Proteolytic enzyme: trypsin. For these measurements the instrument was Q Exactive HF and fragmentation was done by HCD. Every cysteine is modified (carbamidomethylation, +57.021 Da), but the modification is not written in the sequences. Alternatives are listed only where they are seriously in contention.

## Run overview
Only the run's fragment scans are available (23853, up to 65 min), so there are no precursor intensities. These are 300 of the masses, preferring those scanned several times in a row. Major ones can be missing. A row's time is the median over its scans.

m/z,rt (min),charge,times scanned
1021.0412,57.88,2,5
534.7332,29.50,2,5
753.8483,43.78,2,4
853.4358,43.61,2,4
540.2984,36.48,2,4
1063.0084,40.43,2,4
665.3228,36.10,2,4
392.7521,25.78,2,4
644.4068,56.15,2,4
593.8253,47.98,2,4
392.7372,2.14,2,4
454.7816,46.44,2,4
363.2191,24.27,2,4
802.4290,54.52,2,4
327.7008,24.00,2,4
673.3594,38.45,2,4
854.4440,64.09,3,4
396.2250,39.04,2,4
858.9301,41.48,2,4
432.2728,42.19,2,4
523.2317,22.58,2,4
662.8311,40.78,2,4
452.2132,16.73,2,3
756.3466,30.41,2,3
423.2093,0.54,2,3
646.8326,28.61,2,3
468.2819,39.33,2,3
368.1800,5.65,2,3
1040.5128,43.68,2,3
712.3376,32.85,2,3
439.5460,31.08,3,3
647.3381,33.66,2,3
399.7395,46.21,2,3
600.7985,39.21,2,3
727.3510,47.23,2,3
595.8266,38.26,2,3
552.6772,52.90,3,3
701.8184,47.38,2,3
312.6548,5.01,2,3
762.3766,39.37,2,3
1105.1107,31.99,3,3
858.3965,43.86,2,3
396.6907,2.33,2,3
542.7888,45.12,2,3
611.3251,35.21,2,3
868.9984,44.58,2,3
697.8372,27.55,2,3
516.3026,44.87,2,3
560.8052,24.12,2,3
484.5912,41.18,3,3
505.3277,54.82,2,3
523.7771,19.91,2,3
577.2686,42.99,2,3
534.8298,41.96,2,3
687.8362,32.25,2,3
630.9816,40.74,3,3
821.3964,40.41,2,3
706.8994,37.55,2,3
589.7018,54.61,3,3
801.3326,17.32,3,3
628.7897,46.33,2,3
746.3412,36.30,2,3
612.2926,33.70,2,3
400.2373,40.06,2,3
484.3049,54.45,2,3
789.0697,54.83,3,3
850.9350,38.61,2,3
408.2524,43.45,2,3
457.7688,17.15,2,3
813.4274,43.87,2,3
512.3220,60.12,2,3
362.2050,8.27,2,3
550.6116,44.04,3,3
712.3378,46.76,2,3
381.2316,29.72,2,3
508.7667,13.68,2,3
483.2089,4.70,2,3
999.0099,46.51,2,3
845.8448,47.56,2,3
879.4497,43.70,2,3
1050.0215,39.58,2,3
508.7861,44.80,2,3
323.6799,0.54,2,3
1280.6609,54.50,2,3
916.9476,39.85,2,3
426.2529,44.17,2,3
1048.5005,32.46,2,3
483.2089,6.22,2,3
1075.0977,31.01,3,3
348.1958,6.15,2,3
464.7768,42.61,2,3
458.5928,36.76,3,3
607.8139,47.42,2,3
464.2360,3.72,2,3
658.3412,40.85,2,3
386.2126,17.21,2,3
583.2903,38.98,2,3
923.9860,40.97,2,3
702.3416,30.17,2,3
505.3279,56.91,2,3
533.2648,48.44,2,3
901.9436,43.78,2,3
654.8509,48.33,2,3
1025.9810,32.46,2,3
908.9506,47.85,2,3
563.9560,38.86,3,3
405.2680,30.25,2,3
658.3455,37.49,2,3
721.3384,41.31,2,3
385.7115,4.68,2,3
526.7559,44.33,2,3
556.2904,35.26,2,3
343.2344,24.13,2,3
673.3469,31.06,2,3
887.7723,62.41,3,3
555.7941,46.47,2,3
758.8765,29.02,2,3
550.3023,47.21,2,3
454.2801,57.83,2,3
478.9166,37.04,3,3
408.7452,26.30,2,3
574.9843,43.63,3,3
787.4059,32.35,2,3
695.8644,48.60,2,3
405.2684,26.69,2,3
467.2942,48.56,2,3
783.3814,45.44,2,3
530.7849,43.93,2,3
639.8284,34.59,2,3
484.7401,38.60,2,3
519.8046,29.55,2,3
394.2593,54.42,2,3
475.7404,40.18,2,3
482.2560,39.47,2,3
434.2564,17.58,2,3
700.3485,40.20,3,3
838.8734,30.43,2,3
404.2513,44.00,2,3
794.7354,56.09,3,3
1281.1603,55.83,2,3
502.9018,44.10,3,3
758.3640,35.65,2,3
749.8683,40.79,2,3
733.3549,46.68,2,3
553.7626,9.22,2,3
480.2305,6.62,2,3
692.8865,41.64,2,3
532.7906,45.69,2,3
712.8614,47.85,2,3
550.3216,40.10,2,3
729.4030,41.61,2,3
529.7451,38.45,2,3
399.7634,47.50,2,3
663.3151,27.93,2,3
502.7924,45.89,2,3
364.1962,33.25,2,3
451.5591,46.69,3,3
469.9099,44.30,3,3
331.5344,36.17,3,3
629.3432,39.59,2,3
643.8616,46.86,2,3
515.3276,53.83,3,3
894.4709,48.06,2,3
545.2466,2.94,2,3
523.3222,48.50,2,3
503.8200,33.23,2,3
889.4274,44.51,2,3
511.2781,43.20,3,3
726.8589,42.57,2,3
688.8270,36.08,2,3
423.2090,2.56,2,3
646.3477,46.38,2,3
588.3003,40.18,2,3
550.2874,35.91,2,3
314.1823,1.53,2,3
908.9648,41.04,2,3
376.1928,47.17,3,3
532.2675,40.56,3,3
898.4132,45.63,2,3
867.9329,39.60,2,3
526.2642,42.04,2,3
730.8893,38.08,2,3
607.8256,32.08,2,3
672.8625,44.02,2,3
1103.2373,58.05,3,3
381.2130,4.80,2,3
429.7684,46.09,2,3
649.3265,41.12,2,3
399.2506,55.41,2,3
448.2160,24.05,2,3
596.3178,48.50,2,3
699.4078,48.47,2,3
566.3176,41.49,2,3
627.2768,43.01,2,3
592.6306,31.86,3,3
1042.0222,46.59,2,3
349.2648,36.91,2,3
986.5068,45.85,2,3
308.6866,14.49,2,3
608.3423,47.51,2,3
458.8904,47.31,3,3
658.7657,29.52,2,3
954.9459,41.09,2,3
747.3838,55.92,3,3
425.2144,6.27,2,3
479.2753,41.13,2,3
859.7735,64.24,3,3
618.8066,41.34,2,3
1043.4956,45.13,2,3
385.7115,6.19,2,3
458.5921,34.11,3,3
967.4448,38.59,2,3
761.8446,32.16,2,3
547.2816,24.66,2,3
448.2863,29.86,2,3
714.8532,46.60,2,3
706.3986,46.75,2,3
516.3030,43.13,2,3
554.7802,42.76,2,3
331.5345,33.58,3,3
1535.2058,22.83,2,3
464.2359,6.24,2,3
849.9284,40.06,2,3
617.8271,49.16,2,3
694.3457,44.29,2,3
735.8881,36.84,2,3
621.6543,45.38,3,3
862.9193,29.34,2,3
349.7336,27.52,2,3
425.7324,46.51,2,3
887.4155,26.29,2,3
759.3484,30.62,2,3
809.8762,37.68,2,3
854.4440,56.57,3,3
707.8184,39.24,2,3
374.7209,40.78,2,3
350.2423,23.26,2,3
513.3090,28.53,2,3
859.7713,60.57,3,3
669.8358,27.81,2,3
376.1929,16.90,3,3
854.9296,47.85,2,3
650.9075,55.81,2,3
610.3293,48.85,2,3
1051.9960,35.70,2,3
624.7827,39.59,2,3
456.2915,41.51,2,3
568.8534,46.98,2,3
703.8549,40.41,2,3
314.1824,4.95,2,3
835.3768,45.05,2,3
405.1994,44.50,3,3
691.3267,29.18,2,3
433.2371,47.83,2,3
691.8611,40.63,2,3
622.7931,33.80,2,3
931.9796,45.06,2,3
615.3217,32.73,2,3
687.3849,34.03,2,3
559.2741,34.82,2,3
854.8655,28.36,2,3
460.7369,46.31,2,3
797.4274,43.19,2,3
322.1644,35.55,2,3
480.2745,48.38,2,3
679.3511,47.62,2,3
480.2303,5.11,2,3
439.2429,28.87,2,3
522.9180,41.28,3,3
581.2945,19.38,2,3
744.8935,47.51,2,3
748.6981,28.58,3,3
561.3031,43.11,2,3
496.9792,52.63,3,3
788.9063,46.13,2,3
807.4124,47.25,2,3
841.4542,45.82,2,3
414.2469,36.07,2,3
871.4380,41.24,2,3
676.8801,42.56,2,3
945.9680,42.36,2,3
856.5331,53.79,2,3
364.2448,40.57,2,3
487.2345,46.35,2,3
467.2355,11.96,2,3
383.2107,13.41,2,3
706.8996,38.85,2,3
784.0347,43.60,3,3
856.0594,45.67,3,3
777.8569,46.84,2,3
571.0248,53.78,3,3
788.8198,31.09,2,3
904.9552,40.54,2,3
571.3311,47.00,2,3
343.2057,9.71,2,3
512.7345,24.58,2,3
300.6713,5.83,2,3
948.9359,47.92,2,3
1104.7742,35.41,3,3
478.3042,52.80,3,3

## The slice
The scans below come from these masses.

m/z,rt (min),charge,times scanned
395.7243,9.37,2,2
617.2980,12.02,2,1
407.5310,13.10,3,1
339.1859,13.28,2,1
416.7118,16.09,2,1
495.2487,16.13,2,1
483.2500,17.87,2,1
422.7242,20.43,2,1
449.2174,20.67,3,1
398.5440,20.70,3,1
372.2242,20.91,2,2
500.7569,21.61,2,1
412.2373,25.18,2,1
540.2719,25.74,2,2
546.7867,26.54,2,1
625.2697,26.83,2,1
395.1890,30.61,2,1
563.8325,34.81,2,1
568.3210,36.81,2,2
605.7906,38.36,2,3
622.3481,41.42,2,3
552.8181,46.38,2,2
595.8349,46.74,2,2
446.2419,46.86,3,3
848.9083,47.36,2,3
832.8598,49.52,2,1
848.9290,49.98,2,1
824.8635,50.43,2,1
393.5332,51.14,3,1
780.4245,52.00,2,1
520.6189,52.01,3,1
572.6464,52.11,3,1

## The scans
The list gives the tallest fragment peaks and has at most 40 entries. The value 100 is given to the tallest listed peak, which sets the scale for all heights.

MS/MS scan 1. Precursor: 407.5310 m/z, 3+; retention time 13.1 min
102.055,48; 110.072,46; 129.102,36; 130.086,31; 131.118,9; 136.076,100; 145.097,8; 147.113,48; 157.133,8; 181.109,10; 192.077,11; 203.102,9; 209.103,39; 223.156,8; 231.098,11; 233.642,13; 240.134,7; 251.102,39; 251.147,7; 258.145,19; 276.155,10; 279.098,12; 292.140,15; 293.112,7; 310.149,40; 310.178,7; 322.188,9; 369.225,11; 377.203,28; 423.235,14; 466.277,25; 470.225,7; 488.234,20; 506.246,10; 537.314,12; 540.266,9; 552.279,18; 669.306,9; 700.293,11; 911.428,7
Labelled peaks: 147.113 (y1+ +K) | 276.155 (y2+ +E) | 377.203 (y3+ +T) | 506.246 (y4+ +E) | 669.306 (y5+ +Y) | 911.428 (y7+ +IE) | 310.149 (b3+ +TAH) | 423.235 (b4+ +I) | 552.279 (b5+ +E) | 129.102 (y1-H2O+) | 130.086 (y1-NH3+) | 258.145 (y2-H2O+) | 488.234 (y4-H2O+) | 292.140 (b3-H2O+) | 145.097 (a2+) | 181.109 (int AH-CO) | 203.102 (int ET-CO) | 209.103 (int AH) | 231.098 (int ET) | 293.112 (int EY) | 322.188 (int AHI) | 102.055 (E immonium) | 110.072 (H immonium) | 136.076 (Y immonium)
Candidate peptides: {"TAHIEYETEK": "99%"}

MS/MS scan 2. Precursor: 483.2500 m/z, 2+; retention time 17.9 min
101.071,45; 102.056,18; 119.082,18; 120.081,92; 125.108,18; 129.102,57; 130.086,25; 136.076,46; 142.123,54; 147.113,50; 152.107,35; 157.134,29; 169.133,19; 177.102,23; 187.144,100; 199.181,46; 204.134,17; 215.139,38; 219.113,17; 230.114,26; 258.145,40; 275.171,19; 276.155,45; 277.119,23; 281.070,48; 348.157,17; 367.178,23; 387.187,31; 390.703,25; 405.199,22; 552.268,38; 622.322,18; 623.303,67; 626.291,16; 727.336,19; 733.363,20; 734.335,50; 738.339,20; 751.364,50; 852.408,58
Labelled peaks: 147.113 (y1+ +K) | 276.155 (y2+ +E) | 405.199 (y3+ +E) | 552.268 (y4+ +F) | 623.303 (y5+ +A) | 751.364 (y6+ +Q) | 852.408 (y7+ +T) | 215.139 (b2+ +LT) | 129.102 (y1-H2O+) | 130.086 (y1-NH3+) | 258.145 (y2-H2O+) | 387.187 (y3-H2O+) | 734.335 (y6-NH3+) | 367.178 (y6-H2O++) | 187.144 (a2+) | 219.113 (int AF) | 230.114 (int TQ) | 277.119 (int FE) | 348.157 (int AFE) | 101.071 (Q immonium) | 102.056 (E immonium) | 120.081 (F immonium)
Candidate peptides: {"LTQAFEEK": "99%"}

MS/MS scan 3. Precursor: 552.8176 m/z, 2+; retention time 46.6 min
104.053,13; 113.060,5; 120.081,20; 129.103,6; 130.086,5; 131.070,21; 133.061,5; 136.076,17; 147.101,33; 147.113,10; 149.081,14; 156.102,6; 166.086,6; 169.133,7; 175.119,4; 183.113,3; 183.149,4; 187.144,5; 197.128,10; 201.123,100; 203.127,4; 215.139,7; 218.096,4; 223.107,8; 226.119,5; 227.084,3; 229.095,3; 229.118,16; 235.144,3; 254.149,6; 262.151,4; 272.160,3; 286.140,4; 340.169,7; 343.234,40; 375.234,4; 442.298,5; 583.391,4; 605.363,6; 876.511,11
Labelled peaks: 147.113 (y1+ +K) | 343.234 (y3+ +PV) | 442.298 (y4+ +V) | 605.363 (y5+ +Y) | 876.511 (y8+ +GTL) | 229.118 (b2+ +DI) | 286.140 (b3+ +G) | 129.103 (y1-H2O+) | 130.086 (y1-NH3+) | 201.123 (a2+) | 169.133 (int VP-CO) | 187.144 (int TL-CO) | 197.128 (int VP) | 215.139 (int TL) | 254.149 (int IGT-H2O) | 272.160 (int IGT) | 136.076 (Y immonium)
Candidate peptides: {"DIGTLYVPVK": "99%"}

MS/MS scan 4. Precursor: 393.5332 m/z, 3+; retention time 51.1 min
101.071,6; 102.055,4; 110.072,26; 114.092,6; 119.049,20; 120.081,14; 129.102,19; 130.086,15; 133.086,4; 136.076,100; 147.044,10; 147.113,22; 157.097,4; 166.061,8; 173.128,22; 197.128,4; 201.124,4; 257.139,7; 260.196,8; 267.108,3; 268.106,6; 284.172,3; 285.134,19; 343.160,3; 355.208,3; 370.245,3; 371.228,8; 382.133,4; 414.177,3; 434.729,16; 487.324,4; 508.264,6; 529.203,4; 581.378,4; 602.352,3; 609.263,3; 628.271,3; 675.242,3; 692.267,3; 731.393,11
Labelled peaks: 147.113 (y1+ +K) | 260.196 (y2+ +I) | 487.324 (y4+ +VQ) | 602.352 (y5+ +D) | 731.393 (y6+ +E) | 434.729 (y7++ +H) | 508.264 (y8++ +F) | 692.267 (b5+) | 129.102 (y1-H2O+) | 130.086 (y1-NH3+) | 370.245 (y3-H2O+) | 371.228 (y3-NH3+) | 257.139 (int FH-CO) | 267.108 (int HE) | 285.134 (int FH) | 343.160 (int DVQ) | 382.133 (int HED) | 414.177 (int FHE) | 529.203 (int FHED) | 101.071 (Q immonium) | 102.055 (E immonium) | 110.072 (H immonium) | 120.081 (F immonium) | 136.076 (Y immonium)
Candidate peptides: {"YFHEDVQIK": "99%"}

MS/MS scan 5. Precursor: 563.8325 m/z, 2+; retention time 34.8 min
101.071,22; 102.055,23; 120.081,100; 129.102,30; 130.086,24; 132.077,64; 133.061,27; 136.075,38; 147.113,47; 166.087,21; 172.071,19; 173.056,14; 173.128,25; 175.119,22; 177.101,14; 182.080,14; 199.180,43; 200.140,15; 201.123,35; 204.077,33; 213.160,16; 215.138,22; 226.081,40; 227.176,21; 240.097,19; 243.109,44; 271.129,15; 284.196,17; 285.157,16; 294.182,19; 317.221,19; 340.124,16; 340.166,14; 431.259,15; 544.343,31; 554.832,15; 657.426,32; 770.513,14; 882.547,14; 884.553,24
Labelled peaks: 147.113 (y1+ +K) | 317.221 (y3+ +GI) | 431.259 (y4+ +N) | 544.343 (y5+ +L) | 657.426 (y6+ +I) | 770.513 (y7+ +L) | 884.553 (y8+ +N) | 243.109 (b2+ +NQ) | 129.102 (y1-H2O+) | 130.086 (y1-NH3+) | 226.081 (b2-NH3+) | 340.124 (b3-NH3+) | 554.832 (prec-H2O++) | 285.157 (int LNG) | 101.071 (Q immonium)
Candidate peptides: {"NQNLILNGIK": "99%"}

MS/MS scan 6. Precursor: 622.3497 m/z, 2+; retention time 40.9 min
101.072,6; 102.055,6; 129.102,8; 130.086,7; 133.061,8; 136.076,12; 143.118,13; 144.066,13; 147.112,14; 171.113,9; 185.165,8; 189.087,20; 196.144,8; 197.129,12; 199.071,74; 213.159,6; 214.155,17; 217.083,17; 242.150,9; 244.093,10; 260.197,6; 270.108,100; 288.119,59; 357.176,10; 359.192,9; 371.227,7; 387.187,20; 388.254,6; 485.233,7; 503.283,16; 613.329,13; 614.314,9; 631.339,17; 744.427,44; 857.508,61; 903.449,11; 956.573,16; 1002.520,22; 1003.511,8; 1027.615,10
Labelled peaks: 147.112 (y1+ +K) | 260.197 (y2+ +L) | 388.254 (y3+ +Q) | 503.283 (y4+ +D) | 631.339 (y5+ +Q) | 744.427 (y6+ +L) | 857.508 (y7+ +I) | 956.573 (y8+ +V) | 1027.615 (y9+ +A) | 217.083 (b2+ +DT) | 288.119 (b3+ +A) | 387.187 (b4+ +V) | 129.102 (y1-H2O+) | 130.086 (y1-NH3+) | 371.227 (y3-NH3+) | 613.329 (y5-H2O+) | 614.314 (y5-NH3+) | 199.071 (b2-H2O+) | 270.108 (b3-H2O+) | 189.087 (a2+) | 359.192 (a4+) | 143.118 (int AV-CO) | 171.113 (int AV) | 185.165 (int VI-CO) | 213.159 (int VI) | 214.155 (int LQ-CO) | 242.150 (int LQ) | 244.093 (int QD) | 357.176 (int LQD) | 485.233 (int LQDQ) | 101.072 (Q immonium)
Candidate peptides: {"DTAVILQDQLK": "99%"}

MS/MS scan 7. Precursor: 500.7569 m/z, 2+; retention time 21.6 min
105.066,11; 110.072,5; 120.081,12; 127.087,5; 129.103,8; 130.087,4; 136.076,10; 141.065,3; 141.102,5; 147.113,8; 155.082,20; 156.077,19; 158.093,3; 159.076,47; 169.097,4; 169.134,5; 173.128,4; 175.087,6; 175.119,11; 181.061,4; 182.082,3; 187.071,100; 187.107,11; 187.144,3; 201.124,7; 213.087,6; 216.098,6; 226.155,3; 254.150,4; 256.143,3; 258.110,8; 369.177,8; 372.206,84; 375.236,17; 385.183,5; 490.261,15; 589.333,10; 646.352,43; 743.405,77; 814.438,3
Labelled peaks: 175.119 (y1+ +R) | 375.236 (y3+ +LS) | 490.261 (y4+ +D) | 589.333 (y5+ +V) | 646.352 (y6+ +G) | 743.405 (y7+ +P) | 372.206 (y7++) | 814.438 (y8+ +A) | 187.071 (b2+ +DA) | 258.110 (b3+ +A) | 158.093 (y1-NH3+) | 159.076 (a2+) | 127.087 (int PG-CO) | 141.102 (int AP-CO) | 155.082 (int PG) | 169.097 (int AP) | 173.128 (int LS-CO) | 201.124 (int LS) | 254.150 (int PGV) | 369.177 (int PGVD)
Candidate peptides: {"DAAPGVDLSR": "99%"}

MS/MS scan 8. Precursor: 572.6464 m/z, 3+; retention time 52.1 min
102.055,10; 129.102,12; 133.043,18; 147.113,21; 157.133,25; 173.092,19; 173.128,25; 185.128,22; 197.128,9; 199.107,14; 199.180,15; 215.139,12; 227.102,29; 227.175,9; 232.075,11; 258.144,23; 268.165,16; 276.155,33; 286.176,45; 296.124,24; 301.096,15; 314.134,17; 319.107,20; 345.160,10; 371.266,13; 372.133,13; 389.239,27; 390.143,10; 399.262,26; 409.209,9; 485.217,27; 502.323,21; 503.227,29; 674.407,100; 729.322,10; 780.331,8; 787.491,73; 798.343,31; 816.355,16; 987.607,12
Labelled peaks: 147.113 (y1+ +K) | 276.155 (y2+ +E) | 389.239 (y3+ +I) | 502.323 (y4+ +L) | 674.407 (y6+ +TA) | 787.491 (y7+ +I) | 987.607 (y9+ +SI) | 185.128 (b2+ +IA) | 345.160 (b3+ +C) | 503.227 (b5+ +GT) | 729.322 (b7+ +PE) | 816.355 (b8+ +S) | 129.102 (y1-H2O+) | 258.144 (y2-H2O+) | 485.217 (b5-H2O+) | 798.343 (b8-H2O+) | 157.133 (a2+) | 173.092 (int TA) | 197.128 (int IT-H2O) | 199.107 (int TP) | 199.180 (int II-CO) | 215.139 (int IT) | 227.102 (int PE) | 227.175 (int II) | 232.075 (int AC) | 268.165 (int ITA-H2O) | 286.176 (int ITA) | 296.124 (int PES-H2O) | 301.096 (int CGT-H2O) | 314.134 (int PES) | 319.107 (int CGT) | 390.143 (int ACGT) | 399.262 (int IITA) | 102.055 (E immonium) | 133.043 (C(cam) immonium)
Candidate peptides: {"IACGTPESIITALIEK": "99%"}

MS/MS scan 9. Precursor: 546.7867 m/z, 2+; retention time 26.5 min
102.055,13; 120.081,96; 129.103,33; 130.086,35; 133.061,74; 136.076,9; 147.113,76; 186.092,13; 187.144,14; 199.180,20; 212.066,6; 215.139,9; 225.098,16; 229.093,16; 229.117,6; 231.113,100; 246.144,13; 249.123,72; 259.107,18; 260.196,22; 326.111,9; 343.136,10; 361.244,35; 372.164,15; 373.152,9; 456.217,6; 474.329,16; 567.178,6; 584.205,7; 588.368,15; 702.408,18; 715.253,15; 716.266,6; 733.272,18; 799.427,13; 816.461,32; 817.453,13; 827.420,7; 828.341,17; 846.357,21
Labelled peaks: 147.113 (y1+ +K) | 260.196 (y2+ +I) | 361.244 (y3+ +T) | 474.329 (y4+ +I) | 588.368 (y5+ +N) | 702.408 (y6+ +N) | 816.461 (y7+ +N) | 129.103 (y1-H2O+) | 130.086 (y1-NH3+) | 799.427 (y7-NH3+) | 259.107 (b2-H2O+) | 373.152 (b3-H2O+) | 102.055 (a1+) | 249.123 (a2+) | 187.144 (int IT-CO) | 215.139 (int IT) | 229.093 (int NN) | 343.136 (int NNN) | 456.217 (int NNNI) | 120.081 (F immonium)
Candidate peptides: {"EFNNNITIK": "99%"}

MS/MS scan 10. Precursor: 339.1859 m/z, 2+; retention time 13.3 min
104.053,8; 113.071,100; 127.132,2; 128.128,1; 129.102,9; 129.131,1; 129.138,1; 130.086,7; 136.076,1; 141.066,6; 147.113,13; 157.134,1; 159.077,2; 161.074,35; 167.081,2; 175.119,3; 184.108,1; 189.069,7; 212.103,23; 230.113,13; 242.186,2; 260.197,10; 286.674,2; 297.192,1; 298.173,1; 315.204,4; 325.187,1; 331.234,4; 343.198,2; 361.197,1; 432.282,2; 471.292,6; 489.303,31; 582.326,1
Labelled peaks: 147.113 (y1+ +K) | 260.197 (y2+ +L) | 331.234 (y3+ +A) | 432.282 (y4+ +T) | 489.303 (y5+ +G) | 189.069 (b2+ +GM) | 129.102 (y1-H2O+) | 130.086 (y1-NH3+) | 242.186 (y2-H2O+) | 471.292 (y5-H2O+) | 161.074 (a2+) | 141.066 (int GT-H2O) | 159.077 (int GT) | 212.103 (int GTA-H2O) | 230.113 (int GTA) | 343.198 (int GTAL) | 104.053 (M immonium)
Candidate peptides: {"GMGTALK": "99%"}

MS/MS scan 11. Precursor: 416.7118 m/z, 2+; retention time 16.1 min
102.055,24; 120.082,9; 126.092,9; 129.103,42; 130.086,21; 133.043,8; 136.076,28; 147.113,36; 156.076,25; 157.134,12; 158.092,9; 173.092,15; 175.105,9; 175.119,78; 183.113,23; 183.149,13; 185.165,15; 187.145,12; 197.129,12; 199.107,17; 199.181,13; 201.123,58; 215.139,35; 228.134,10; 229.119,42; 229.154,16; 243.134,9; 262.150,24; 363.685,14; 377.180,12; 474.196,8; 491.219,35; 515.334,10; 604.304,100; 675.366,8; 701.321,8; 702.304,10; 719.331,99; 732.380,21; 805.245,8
Labelled peaks: 175.119 (y1+ +R) | 377.180 (y3+ +SD) | 491.219 (y4+ +N) | 604.304 (y5+ +L) | 719.331 (y6+ +D) | 229.119 (b2+ +ID) | 158.092 (y1-NH3+) | 474.196 (y4-NH3+) | 701.321 (y6-H2O+) | 702.304 (y6-NH3+) | 201.123 (a2+) | 228.134 (int LN)
Candidate peptides: {"IDLNSDR": "99%"}

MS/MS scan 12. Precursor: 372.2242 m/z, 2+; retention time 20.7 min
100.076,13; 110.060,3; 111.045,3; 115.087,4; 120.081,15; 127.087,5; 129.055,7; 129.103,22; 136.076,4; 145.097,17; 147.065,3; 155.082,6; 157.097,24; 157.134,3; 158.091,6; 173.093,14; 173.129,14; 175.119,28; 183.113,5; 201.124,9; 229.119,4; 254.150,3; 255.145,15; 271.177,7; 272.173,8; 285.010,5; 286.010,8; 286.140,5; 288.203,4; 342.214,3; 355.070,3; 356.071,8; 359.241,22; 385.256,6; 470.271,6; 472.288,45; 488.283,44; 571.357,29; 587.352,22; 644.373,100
Labelled peaks: 175.119 (y1+ +R) | 288.203 (y2+ +L) | 359.241 (y3+ +A) | 488.283 (y4+ +E) | 587.352 (y5+ +V) | 644.373 (y6+ +G) | 157.097 (b2+ +VG) | 158.091 (y1-NH3+) | 271.177 (y2-NH3+) | 342.214 (y3-NH3+) | 470.271 (y4-H2O+) | 129.103 (a2+) | 201.124 (int VE-CO) | 229.119 (int VE) | 286.140 (int GVE)
Candidate peptides: {"VGVEALR": "99%"}

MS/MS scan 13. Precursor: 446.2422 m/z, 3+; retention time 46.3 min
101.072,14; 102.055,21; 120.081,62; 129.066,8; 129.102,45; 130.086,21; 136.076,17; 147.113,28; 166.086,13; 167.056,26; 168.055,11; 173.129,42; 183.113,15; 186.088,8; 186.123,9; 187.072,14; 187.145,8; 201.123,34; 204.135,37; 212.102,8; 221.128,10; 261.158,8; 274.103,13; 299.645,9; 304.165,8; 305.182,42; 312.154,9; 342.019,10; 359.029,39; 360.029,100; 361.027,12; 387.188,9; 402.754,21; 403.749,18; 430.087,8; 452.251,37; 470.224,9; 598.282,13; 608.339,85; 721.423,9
Labelled peaks: no ion series assigned
Candidate peptides: unidentified

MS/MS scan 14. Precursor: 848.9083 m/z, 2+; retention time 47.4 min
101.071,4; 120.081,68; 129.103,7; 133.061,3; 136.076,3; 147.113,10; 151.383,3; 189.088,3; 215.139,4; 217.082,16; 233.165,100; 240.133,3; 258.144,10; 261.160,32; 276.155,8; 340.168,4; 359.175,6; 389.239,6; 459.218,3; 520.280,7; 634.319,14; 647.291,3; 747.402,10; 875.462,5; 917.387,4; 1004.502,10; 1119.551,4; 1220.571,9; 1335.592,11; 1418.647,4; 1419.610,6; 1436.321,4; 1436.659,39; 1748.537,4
Labelled peaks: 147.113 (y1+ +K) | 276.155 (y2+ +E) | 389.239 (y3+ +I) | 520.280 (y4+ +M) | 634.319 (y5+ +N) | 747.402 (y6+ +I) | 875.462 (y7+ +Q) | 1004.502 (y8+ +E) | 1119.551 (y9+ +D) | 1220.571 (y10+ +T) | 1335.592 (y11+ +D) | 1436.659 (y12+ +T) | 261.160 (b2+ +FI) | 129.103 (y1-H2O+) | 258.144 (y2-H2O+) | 1418.647 (y12-H2O+) | 1419.610 (y12-NH3+) | 459.218 (b4-H2O+) | 233.165 (a2+) | 189.088 (int TD-CO) | 215.139 (int IT) | 217.082 (int TD) | 359.175 (int INM) | 101.071 (Q immonium) | 120.081 (F immonium)
Candidate peptides: {"FITDTDEQINMIEK": "99%"}

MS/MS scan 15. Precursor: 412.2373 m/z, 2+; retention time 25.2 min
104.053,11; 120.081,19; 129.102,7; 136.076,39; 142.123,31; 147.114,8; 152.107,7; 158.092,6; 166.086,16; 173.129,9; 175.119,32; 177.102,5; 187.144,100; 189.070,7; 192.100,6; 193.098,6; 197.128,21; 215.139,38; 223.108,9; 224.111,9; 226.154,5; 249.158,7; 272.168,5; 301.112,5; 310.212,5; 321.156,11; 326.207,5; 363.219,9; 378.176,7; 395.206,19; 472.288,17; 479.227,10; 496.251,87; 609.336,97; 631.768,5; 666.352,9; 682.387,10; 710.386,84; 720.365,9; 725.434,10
Labelled peaks: 175.119 (y1+ +R) | 395.206 (y3+ +GY) | 496.251 (y4+ +T) | 609.336 (y5+ +I) | 710.386 (y6+ +T) | 215.139 (b2+ +IT) | 158.092 (y1-NH3+) | 321.156 (y2-NH3+) | 378.176 (y3-NH3+) | 479.227 (y4-NH3+) | 197.128 (b2-H2O+) | 310.212 (b3-H2O+) | 187.144 (a2+) | 136.076 (Y immonium)
Candidate peptides: {"ITITGYR": "90%"}

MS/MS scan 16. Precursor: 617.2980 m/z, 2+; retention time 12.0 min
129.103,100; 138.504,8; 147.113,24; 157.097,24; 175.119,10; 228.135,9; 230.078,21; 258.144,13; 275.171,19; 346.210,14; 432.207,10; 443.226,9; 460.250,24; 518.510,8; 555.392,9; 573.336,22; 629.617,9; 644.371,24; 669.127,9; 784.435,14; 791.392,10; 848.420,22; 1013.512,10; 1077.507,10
Labelled peaks: 147.113 (y1+ +K) | 275.171 (y2+ +Q) | 346.210 (y3+ +A) | 460.250 (y4+ +N) | 573.336 (y5+ +I) | 644.371 (y6+ +A) | 848.420 (y8+ +GM[Oxidation]) | 1077.507 (y10+ +ND) | 157.097 (b2+ +GV) | 258.144 (y2-NH3+) | 443.226 (y4-NH3+) | 784.435 (y8-CH4SO+) | 129.103 (a2+) | 228.135 (int IN) | 230.078 (int ND)
Candidate peptides: {"GVNDGM[Oxidation]AINAQK": "99%"}

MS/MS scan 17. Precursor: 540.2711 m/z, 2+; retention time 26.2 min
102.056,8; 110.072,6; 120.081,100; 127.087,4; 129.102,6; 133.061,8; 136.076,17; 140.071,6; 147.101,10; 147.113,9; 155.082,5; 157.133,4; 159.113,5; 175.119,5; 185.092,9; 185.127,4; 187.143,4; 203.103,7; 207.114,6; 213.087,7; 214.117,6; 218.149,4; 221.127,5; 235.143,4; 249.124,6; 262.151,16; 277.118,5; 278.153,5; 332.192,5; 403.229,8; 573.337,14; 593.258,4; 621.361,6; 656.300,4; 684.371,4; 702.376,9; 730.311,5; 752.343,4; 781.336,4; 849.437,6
Labelled peaks: 147.113 (y1+ +K) | 218.149 (y2+ +A) | 332.192 (y3+ +N) | 403.229 (y4+ +A) | 573.337 (y6+ +GI) | 702.376 (y7+ +E) | 849.437 (y8+ +F) | 129.102 (y1-H2O+) | 684.371 (y7-H2O+) | 213.087 (b2-H2O+) | 102.056 (a1+) | 203.103 (a2+) | 157.133 (int IA-CO) | 185.127 (int IA) | 221.127 (int TF-CO) | 249.124 (int TF) | 277.118 (int FE) | 120.081 (F immonium)
Candidate peptides: {"ETFEGIANAK": "99%"}

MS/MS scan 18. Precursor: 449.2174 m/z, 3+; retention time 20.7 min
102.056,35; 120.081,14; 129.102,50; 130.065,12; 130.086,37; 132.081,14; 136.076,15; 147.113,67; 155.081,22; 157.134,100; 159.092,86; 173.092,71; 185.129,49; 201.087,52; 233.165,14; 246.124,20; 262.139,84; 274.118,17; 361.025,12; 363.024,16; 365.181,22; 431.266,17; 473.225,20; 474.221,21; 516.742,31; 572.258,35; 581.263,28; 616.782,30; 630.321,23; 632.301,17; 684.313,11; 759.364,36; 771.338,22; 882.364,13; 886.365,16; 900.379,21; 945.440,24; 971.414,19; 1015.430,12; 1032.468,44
Labelled peaks: 147.113 (y1+ +K) | 262.139 (y2+ +D) | 474.221 (y4+ +PD) | 630.321 (y5+ +R) | 759.364 (y6+ +E) | 945.440 (y7+ +W) | 473.225 (y7++) | 1032.468 (y8+ +S) | 516.742 (y8++) | 581.263 (y9++ +E) | 616.782 (y10++ +A) | 185.129 (b2+ +LA) | 129.102 (y1-H2O+) | 130.086 (y1-NH3+) | 572.258 (y9-H2O++) | 157.134 (a2+) | 173.092 (int AE-CO) | 201.087 (int AE) | 246.124 (int SW-CO) | 274.118 (int SW) | 102.056 (E immonium) | 159.092 (W immonium)
Candidate peptides: {"LAESWERPDDK": "99%"}

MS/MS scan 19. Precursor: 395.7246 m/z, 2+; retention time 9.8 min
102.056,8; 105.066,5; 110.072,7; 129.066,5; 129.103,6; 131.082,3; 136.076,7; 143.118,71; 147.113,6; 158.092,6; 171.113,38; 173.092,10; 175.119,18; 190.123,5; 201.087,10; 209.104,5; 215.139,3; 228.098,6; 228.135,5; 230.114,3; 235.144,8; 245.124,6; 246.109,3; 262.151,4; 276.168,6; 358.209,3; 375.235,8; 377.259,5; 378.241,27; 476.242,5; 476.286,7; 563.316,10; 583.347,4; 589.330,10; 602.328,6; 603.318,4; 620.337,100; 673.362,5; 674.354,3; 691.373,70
Labelled peaks: 175.119 (y1+ +R) | 262.151 (y2+ +S) | 375.235 (y3+ +L) | 476.286 (y4+ +T) | 563.316 (y5+ +S) | 620.337 (y6+ +G) | 691.373 (y7+ +A) | 171.113 (b2+ +VA) | 228.135 (b3+ +G) | 158.092 (y1-NH3+) | 245.124 (y2-NH3+) | 358.209 (y3-NH3+) | 602.328 (y6-H2O+) | 673.362 (y7-H2O+) | 674.354 (y7-NH3+) | 143.118 (a2+) | 129.066 (int AG) | 215.139 (int TL) | 228.098 (int GST-H2O) | 246.109 (int GST)
Candidate peptides: {"VAGSTLSR": "99%"}

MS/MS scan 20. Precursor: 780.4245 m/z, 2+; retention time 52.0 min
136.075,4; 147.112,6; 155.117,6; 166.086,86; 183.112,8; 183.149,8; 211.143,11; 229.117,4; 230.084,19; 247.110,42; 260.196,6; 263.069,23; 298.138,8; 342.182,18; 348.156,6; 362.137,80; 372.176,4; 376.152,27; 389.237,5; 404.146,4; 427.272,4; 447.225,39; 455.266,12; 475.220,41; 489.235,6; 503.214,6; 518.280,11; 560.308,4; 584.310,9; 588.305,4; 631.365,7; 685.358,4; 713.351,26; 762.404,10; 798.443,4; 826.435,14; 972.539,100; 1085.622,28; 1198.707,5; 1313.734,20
Labelled peaks: 147.112 (y1+ +K) | 260.196 (y2+ +I) | 389.237 (y3+ +E) | 518.280 (y4+ +E) | 631.365 (y5+ +I) | 762.404 (y6+ +M) | 972.539 (y8+ +PI) | 1085.622 (y9+ +I) | 1198.707 (y10+ +I) | 1313.734 (y11+ +D) | 247.110 (b2+ +VM[Oxidation]) | 362.137 (b3+ +D) | 475.220 (b4+ +I) | 588.305 (b5+ +I) | 685.358 (b6+ +P) | 798.443 (b7+ +I) | 183.112 (b2-CH4SO+) | 298.138 (b3-CH4SO+) | 447.225 (a4+) | 560.308 (a5+) | 183.149 (int IP-CO) | 211.143 (int IP) | 229.117 (int DI) | 263.069 (int M[Oxidation]D) | 342.182 (int PIM) | 372.176 (int IEE) | 376.152 (int M[Oxidation]DI) | 455.266 (int IPIM) | 489.235 (int M[Oxidation]DII) | 503.214 (int MIEE) | 584.310 (int PIMIE) | 713.351 (int PIMIEE)
Candidate peptides: {"VM[Oxidation]DIIPIMIEEIK": "99%"}

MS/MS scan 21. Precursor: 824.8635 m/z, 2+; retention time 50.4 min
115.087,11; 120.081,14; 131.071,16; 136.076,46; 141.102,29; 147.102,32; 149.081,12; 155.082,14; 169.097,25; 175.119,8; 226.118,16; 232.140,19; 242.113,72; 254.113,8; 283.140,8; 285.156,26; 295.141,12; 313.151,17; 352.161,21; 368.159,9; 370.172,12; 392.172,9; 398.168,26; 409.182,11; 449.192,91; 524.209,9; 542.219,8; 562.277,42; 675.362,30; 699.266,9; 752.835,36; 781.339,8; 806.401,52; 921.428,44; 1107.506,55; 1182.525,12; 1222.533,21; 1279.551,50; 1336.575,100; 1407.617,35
Labelled peaks: 175.119 (y1+ +R) | 232.140 (y2+ +G) | 392.172 (y3+ +C) | 449.192 (y4+ +G) | 562.277 (y5+ +I) | 675.362 (y6+ +L) | 806.401 (y7+ +M) | 921.428 (y8+ +D) | 1107.506 (y9+ +W) | 1222.533 (y10+ +D) | 1279.551 (y11+ +G) | 1336.575 (y12+ +G) | 1407.617 (y13+ +A) | 752.835 (y14++ +P) | 242.113 (b3+ +SGP) | 313.151 (b4+ +A) | 370.172 (b5+ +G) | 542.219 (b7+ +GD) | 295.141 (b4-H2O+) | 352.161 (b5-H2O+) | 409.182 (b6-H2O+) | 524.209 (b7-H2O+) | 1182.525 (b12-H2O+) | 285.156 (a4+) | 141.102 (int PA-CO) | 155.082 (int GP) | 169.097 (int PA) | 226.118 (int GPA) | 283.140 (int GPAG) | 398.168 (int PAGGD)
Candidate peptides: {"SGPAGGDWDMLIGCGR": "99%"}

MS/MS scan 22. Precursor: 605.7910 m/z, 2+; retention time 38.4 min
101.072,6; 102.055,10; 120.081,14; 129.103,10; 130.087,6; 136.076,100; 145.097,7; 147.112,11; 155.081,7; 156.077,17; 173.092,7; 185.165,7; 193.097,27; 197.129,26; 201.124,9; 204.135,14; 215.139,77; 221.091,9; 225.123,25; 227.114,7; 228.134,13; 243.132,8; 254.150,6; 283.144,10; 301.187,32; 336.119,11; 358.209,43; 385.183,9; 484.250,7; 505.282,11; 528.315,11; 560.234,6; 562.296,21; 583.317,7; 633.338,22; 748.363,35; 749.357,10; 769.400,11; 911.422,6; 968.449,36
Labelled peaks: 147.112 (y1+ +K) | 204.135 (y2+ +G) | 301.187 (y3+ +P) | 358.209 (y4+ +G) | 505.282 (y5+ +F) | 562.296 (y6+ +G) | 633.338 (y7+ +A) | 748.363 (y8+ +D) | 911.422 (y9+ +Y) | 968.449 (y10+ +G) | 243.132 (b2+ +EL) | 129.103 (y1-H2O+) | 130.087 (y1-NH3+) | 225.123 (b2-H2O+) | 560.234 (b5-H2O+) | 102.055 (a1+) | 215.139 (a2+) | 155.081 (int GP) | 193.097 (int GY-CO) | 221.091 (int GY) | 336.119 (int GYD) | 120.081 (F immonium) | 136.076 (Y immonium)
Candidate peptides: {"ELGYDAGFGPGK": "99%"}

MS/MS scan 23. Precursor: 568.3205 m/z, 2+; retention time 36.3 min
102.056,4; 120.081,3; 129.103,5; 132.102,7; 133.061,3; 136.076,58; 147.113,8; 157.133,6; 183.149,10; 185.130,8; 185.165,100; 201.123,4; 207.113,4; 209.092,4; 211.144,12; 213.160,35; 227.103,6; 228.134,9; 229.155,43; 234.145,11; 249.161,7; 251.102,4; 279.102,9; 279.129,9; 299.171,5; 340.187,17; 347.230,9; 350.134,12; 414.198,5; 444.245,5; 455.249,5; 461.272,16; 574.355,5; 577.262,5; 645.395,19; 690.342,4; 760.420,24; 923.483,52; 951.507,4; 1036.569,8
Labelled peaks: 147.113 (y1+ +K) | 234.145 (y2+ +S) | 347.230 (y3+ +L) | 461.272 (y4+ +N) | 574.355 (y5+ +I) | 645.395 (y6+ +A) | 760.420 (y7+ +D) | 923.483 (y8+ +Y) | 1036.569 (y9+ +L) | 213.160 (b2+ +VL) | 129.103 (y1-H2O+) | 444.245 (y4-NH3+) | 185.165 (a2+) | 157.133 (int AI-CO) | 185.130 (int AI) | 201.123 (int LS) | 228.134 (int IN) | 299.171 (int AIN) | 350.134 (int YDA) | 414.198 (int DAIN) | 136.076 (Y immonium)
Candidate peptides: {"VLYDAINLSK": "99%"}

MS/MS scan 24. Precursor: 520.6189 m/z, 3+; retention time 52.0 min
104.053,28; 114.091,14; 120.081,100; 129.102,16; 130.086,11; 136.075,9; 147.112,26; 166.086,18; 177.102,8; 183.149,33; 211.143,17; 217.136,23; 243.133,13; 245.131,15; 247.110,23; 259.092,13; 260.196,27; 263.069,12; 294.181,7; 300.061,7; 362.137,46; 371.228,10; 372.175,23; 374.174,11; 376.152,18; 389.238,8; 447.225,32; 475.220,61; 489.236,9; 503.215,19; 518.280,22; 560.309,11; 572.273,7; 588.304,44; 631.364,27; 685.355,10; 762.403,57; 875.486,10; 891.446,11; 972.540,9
Same neutral mass as scan 20, at another charge and at about the same time. The peaks in common include that scan's b6+, y1+, y2+, y3+, y4+, y5+, y6+ and y8+.
Labelled peaks: 147.112 (y1+ +K) | 260.196 (y2+ +I) | 389.238 (y3+ +E) | 518.280 (y4+ +E) | 631.364 (y5+ +I) | 762.403 (y6+ +M) | 875.486 (y7+ +I) | 972.540 (y8+ +P) | 247.110 (b2+ +VM[Oxidation]) | 362.137 (b3+ +D) | 475.220 (b4+ +I) | 588.304 (b5+ +I) | 685.355 (b6+ +P) | 129.102 (y1-H2O+) | 130.086 (y1-NH3+) | 371.228 (y3-H2O+) | 447.225 (a4+) | 560.309 (a5+) | 183.149 (int IP-CO) | 211.143 (int IP) | 217.136 (int IM-CO) | 243.133 (int IE) | 245.131 (int IM) | 259.092 (int EE) | 263.069 (int M[Oxidation]D) | 372.175 (int IEE) | 374.174 (int MIE) | 376.152 (int M[Oxidation]DI) | 489.236 (int M[Oxidation]DII) | 503.215 (int MIEE) | 104.053 (M immonium)
Candidate peptides: {"VM[Oxidation]DIIPIMIEEIK": "99%"}

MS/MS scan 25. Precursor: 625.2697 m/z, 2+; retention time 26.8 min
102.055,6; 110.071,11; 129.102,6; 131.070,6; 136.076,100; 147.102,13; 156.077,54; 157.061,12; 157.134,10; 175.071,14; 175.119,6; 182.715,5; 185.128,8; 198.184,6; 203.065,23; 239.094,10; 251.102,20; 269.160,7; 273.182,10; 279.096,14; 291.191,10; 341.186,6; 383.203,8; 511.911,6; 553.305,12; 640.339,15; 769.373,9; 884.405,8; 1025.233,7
Labelled peaks: 156.077 (y1+ +H) | 269.160 (y2+ +L) | 383.203 (y3+ +N) | 553.305 (y5+ +GI) | 640.339 (y6+ +S) | 769.373 (y7+ +E) | 884.405 (y8+ +D) | 203.065 (b2+ +SD) | 175.071 (a2+) | 251.102 (int DY-CO) | 279.096 (int DY) | 102.055 (E immonium) | 110.071 (H immonium) | 136.076 (Y immonium)
Candidate peptides: {"SDYDESGINLH": "99%"}

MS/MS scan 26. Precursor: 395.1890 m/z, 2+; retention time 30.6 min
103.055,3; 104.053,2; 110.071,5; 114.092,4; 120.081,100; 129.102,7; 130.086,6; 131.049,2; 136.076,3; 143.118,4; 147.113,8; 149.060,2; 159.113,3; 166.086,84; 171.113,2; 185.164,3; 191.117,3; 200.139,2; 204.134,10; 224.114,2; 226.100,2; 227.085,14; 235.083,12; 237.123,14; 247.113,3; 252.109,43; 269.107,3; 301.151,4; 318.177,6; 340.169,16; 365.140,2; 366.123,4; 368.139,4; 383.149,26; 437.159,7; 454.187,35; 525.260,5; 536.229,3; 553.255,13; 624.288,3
Labelled peaks: 166.086 (y1+ +F) | 237.123 (y2+ +A) | 252.109 (b2+ +NH) | 383.149 (b3+ +M) | 454.187 (b4+ +A) | 553.255 (b5+ +V) | 624.288 (b6+ +A) | 235.083 (b2-NH3+) | 365.140 (b3-H2O+) | 366.123 (b3-NH3+) | 437.159 (b4-NH3+) | 536.229 (b5-NH3+) | 224.114 (a2+) | 525.260 (a5+) | 143.118 (int AV-CO) | 171.113 (int AV) | 269.107 (int HM) | 104.053 (M immonium) | 110.071 (H immonium) | 120.081 (F immonium)
Candidate peptides: {"NHMAVAF": "98%"}

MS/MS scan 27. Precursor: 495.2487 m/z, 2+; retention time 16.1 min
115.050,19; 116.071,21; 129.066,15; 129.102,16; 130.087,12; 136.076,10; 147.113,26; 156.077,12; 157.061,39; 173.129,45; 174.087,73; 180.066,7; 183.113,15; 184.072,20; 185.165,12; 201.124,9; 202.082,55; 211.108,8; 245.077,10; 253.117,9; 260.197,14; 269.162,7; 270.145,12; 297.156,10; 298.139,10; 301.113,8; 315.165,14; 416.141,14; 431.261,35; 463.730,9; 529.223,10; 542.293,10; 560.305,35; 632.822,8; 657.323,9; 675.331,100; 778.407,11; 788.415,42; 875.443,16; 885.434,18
Labelled peaks: 147.113 (y1+ +K) | 260.197 (y2+ +L) | 431.261 (y4+ +GN) | 560.305 (y5+ +E) | 675.331 (y6+ +D) | 788.415 (y7+ +L) | 875.443 (y8+ +S) | 202.082 (b2+ +NS) | 315.165 (b3+ +L) | 129.102 (y1-H2O+) | 130.087 (y1-NH3+) | 542.293 (y5-H2O+) | 657.323 (y6-H2O+) | 184.072 (b2-H2O+) | 297.156 (b3-H2O+) | 298.139 (b3-NH3+) | 174.087 (a2+) | 173.129 (int SL-CO) | 183.113 (int SL-H2O) | 201.124 (int SL) | 245.077 (int DE) | 301.113 (int EGN) | 416.141 (int DEGN)
Candidate peptides: {"NSLDEGNLK": "99%"}

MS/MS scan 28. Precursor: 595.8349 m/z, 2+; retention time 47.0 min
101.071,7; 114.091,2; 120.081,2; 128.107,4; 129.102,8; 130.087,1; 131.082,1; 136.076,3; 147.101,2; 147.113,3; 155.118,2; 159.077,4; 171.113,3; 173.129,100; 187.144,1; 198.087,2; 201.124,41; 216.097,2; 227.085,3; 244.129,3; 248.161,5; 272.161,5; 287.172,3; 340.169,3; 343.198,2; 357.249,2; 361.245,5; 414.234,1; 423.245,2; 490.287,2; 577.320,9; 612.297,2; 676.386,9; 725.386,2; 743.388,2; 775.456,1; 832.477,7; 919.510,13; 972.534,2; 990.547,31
Labelled peaks: 147.113 (y1+ +K) | 248.161 (y2+ +T) | 361.245 (y3+ +I) | 490.287 (y4+ +E) | 577.320 (y5+ +S) | 676.386 (y6+ +V) | 775.456 (y7+ +V) | 832.477 (y8+ +G) | 919.510 (y9+ +S) | 990.547 (y10+ +A) | 201.124 (b2+ +TV) | 272.161 (b3+ +A) | 129.102 (y1-H2O+) | 130.087 (y1-NH3+) | 972.534 (y10-H2O+) | 173.129 (a2+) | 131.082 (int AS-CO) | 159.077 (int AS) | 171.113 (int VA) | 198.087 (int ASG-H2O) | 216.097 (int ASG) | 244.129 (int SGV) | 343.198 (int SGVV)
Candidate peptides: {"TVASGVVSEITK": "99%"}

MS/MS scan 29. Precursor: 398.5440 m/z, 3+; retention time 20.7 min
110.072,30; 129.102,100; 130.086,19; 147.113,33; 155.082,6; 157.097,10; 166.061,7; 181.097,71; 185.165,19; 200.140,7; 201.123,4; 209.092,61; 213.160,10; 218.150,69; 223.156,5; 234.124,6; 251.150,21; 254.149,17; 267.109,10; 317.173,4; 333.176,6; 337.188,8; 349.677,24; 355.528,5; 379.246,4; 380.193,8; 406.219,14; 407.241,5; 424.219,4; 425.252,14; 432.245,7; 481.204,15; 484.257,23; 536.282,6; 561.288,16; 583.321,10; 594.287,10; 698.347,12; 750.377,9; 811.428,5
Labelled peaks: 147.113 (y1+ +K) | 218.150 (y2+ +A) | 333.176 (y3+ +D) | 432.245 (y4+ +V) | 561.288 (y5+ +E) | 698.347 (y6+ +H) | 349.677 (y6++) | 811.428 (y7+ +L) | 406.219 (y7++) | 355.528 (y10+++ +PGV) | 317.173 (b6++) | 129.102 (y1-H2O+) | 130.086 (y1-NH3+) | 200.140 (y2-H2O+) | 201.123 (y2-NH3+) | 209.092 (b2-H2O+) | 155.082 (int PG) | 157.097 (int GV) | 185.165 (int VL-CO) | 213.160 (int VL) | 223.156 (int LH-CO) | 251.150 (int LH) | 254.149 (int PGV) | 267.109 (int HE) | 380.193 (int LHE) | 407.241 (int GVLH) | 481.204 (int HEVD) | 110.072 (H immonium)
Candidate peptides: {"EPGVLHEVDAK": "99%"}

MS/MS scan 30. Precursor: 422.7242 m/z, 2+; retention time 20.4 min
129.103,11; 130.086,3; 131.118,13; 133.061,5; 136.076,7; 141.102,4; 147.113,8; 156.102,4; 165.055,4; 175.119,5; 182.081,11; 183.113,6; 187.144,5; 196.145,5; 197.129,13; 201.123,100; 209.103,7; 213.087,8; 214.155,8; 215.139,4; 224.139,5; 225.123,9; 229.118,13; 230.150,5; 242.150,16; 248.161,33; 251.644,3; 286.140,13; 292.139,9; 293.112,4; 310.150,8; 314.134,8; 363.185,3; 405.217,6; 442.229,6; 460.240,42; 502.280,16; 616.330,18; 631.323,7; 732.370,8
Labelled peaks: 147.113 (y1+ +K) | 248.161 (y2+ +T) | 363.185 (y3+ +D) | 460.240 (y4+ +P) | 616.330 (y6+ +GV) | 229.118 (b2+ +DL) | 286.140 (b3+ +G) | 129.103 (y1-H2O+) | 130.086 (y1-NH3+) | 230.150 (y2-H2O+) | 442.229 (y4-H2O+) | 201.123 (a2+) | 197.129 (int VP) | 213.087 (int PD) | 314.134 (int PDT)
Candidate peptides: {"DLGVPDTK": "99%"}

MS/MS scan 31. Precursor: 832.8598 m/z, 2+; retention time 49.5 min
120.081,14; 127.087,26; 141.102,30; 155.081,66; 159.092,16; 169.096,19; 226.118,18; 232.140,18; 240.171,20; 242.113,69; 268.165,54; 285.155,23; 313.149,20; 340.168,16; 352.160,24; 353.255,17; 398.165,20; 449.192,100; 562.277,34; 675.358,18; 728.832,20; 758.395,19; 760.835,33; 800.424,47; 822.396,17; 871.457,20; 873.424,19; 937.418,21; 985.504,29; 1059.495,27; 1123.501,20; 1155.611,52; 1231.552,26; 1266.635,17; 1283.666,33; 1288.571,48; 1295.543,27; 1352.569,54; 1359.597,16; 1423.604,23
Compared with scan 21, the neutral mass is about 15.99 Da heavier. The peaks in common include that scan's b3+, b4+, y2+, y4+, y5+ and y6+. Shifted by that mass: that scan's y7+ to 822.396, y8+ to 937.418, y9+ to 1123.501, y11+ to 1295.543, y12+ to 1352.569.
Labelled peaks: 232.140 (y2+ +GR) | 449.192 (y4+ +GC) | 562.277 (y5+ +I) | 675.358 (y6+ +L) | 822.396 (y7+ +M[Oxidation]) | 937.418 (y8+ +D) | 1123.501 (y9+ +W) | 1295.543 (y11+ +GD) | 1352.569 (y12+ +G) | 1423.604 (y13+ +A) | 760.835 (y14++ +P) | 242.113 (b3+ +SGP) | 313.149 (b4+ +A) | 758.395 (y7-CH4SO+) | 873.424 (y8-CH4SO+) | 1231.552 (y11-CH4SO+) | 1288.571 (y12-CH4SO+) | 728.832 (y14-CH4SO++) | 352.160 (b5-H2O+) | 285.155 (a4+) | 127.087 (int GP-CO) | 141.102 (int PA-CO) | 155.081 (int GP) | 169.096 (int PA) | 226.118 (int GPA) | 398.165 (int PAGGD) | 159.092 (W immonium)
Candidate peptides: {"SGPAGGDWDM[Oxidation]LIGCGR": "99%"}

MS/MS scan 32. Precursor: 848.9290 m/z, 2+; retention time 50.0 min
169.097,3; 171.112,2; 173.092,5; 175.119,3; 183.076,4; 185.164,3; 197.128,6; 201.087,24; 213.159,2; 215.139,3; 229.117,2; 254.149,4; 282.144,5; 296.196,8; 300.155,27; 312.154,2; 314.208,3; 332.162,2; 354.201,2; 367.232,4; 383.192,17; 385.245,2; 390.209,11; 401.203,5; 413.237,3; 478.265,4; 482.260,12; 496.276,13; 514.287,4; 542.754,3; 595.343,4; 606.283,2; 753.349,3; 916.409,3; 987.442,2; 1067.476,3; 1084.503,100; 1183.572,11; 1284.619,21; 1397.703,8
Labelled peaks: 175.119 (y1+ +R) | 390.209 (y3+ +SQ) | 606.283 (y5+ +TD) | 753.349 (y6+ +F) | 916.409 (y7+ +Y) | 987.442 (y8+ +A) | 1084.503 (y9+ +P) | 542.754 (y9++) | 1183.572 (y10+ +V) | 1284.619 (y11+ +T) | 1397.703 (y12+ +I) | 201.087 (b2+ +EA) | 300.155 (b3+ +V) | 413.237 (b4+ +I) | 514.287 (b5+ +T) | 1067.476 (y9-NH3+) | 183.076 (b2-H2O+) | 282.144 (b3-H2O+) | 496.276 (b5-H2O+) | 595.343 (b6-H2O+) | 173.092 (a2+) | 385.245 (a4+) | 169.097 (int PA) | 171.112 (int AV) | 185.164 (int VI-CO) | 197.128 (int VP) | 213.159 (int VI) | 215.139 (int IT) | 296.196 (int VIT-H2O) | 314.208 (int VIT) | 332.162 (int PAY)
Candidate peptides: {"EAVITVPAYFTDSQR": "99%"}

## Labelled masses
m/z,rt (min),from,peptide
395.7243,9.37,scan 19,VAGSTLSR
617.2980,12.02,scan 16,GVNDGM[Oxidation]AINAQK
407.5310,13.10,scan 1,TAHIEYETEK
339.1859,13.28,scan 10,GMGTALK
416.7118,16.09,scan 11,IDLNSDR
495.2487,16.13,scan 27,NSLDEGNLK
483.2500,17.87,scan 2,LTQAFEEK
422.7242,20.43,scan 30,DLGVPDTK
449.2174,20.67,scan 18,LAESWERPDDK
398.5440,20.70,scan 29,EPGVLHEVDAK
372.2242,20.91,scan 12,VGVEALR
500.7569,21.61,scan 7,DAAPGVDLSR
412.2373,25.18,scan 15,ITITGYR
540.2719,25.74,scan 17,ETFEGIANAK
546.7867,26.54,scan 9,EFNNNITIK
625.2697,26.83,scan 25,SDYDESGINLH
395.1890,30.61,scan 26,NHMAVAF
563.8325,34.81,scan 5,NQNLILNGIK
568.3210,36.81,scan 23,VLYDAINLSK
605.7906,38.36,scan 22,ELGYDAGFGPGK
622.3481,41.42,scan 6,DTAVILQDQLK
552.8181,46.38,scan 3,DIGTLYVPVK
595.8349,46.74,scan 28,TVASGVVSEITK
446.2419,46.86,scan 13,no label
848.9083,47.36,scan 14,FITDTDEQINMIEK
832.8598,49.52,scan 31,SGPAGGDWDM[Oxidation]LIGCGR
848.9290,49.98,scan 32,EAVITVPAYFTDSQR
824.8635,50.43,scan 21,SGPAGGDWDMLIGCGR
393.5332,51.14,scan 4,YFHEDVQIK
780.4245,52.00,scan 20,VM[Oxidation]DIIPIMIEEIK
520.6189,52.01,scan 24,VM[Oxidation]DIIPIMIEEIK
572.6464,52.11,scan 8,IACGTPESIITALIEK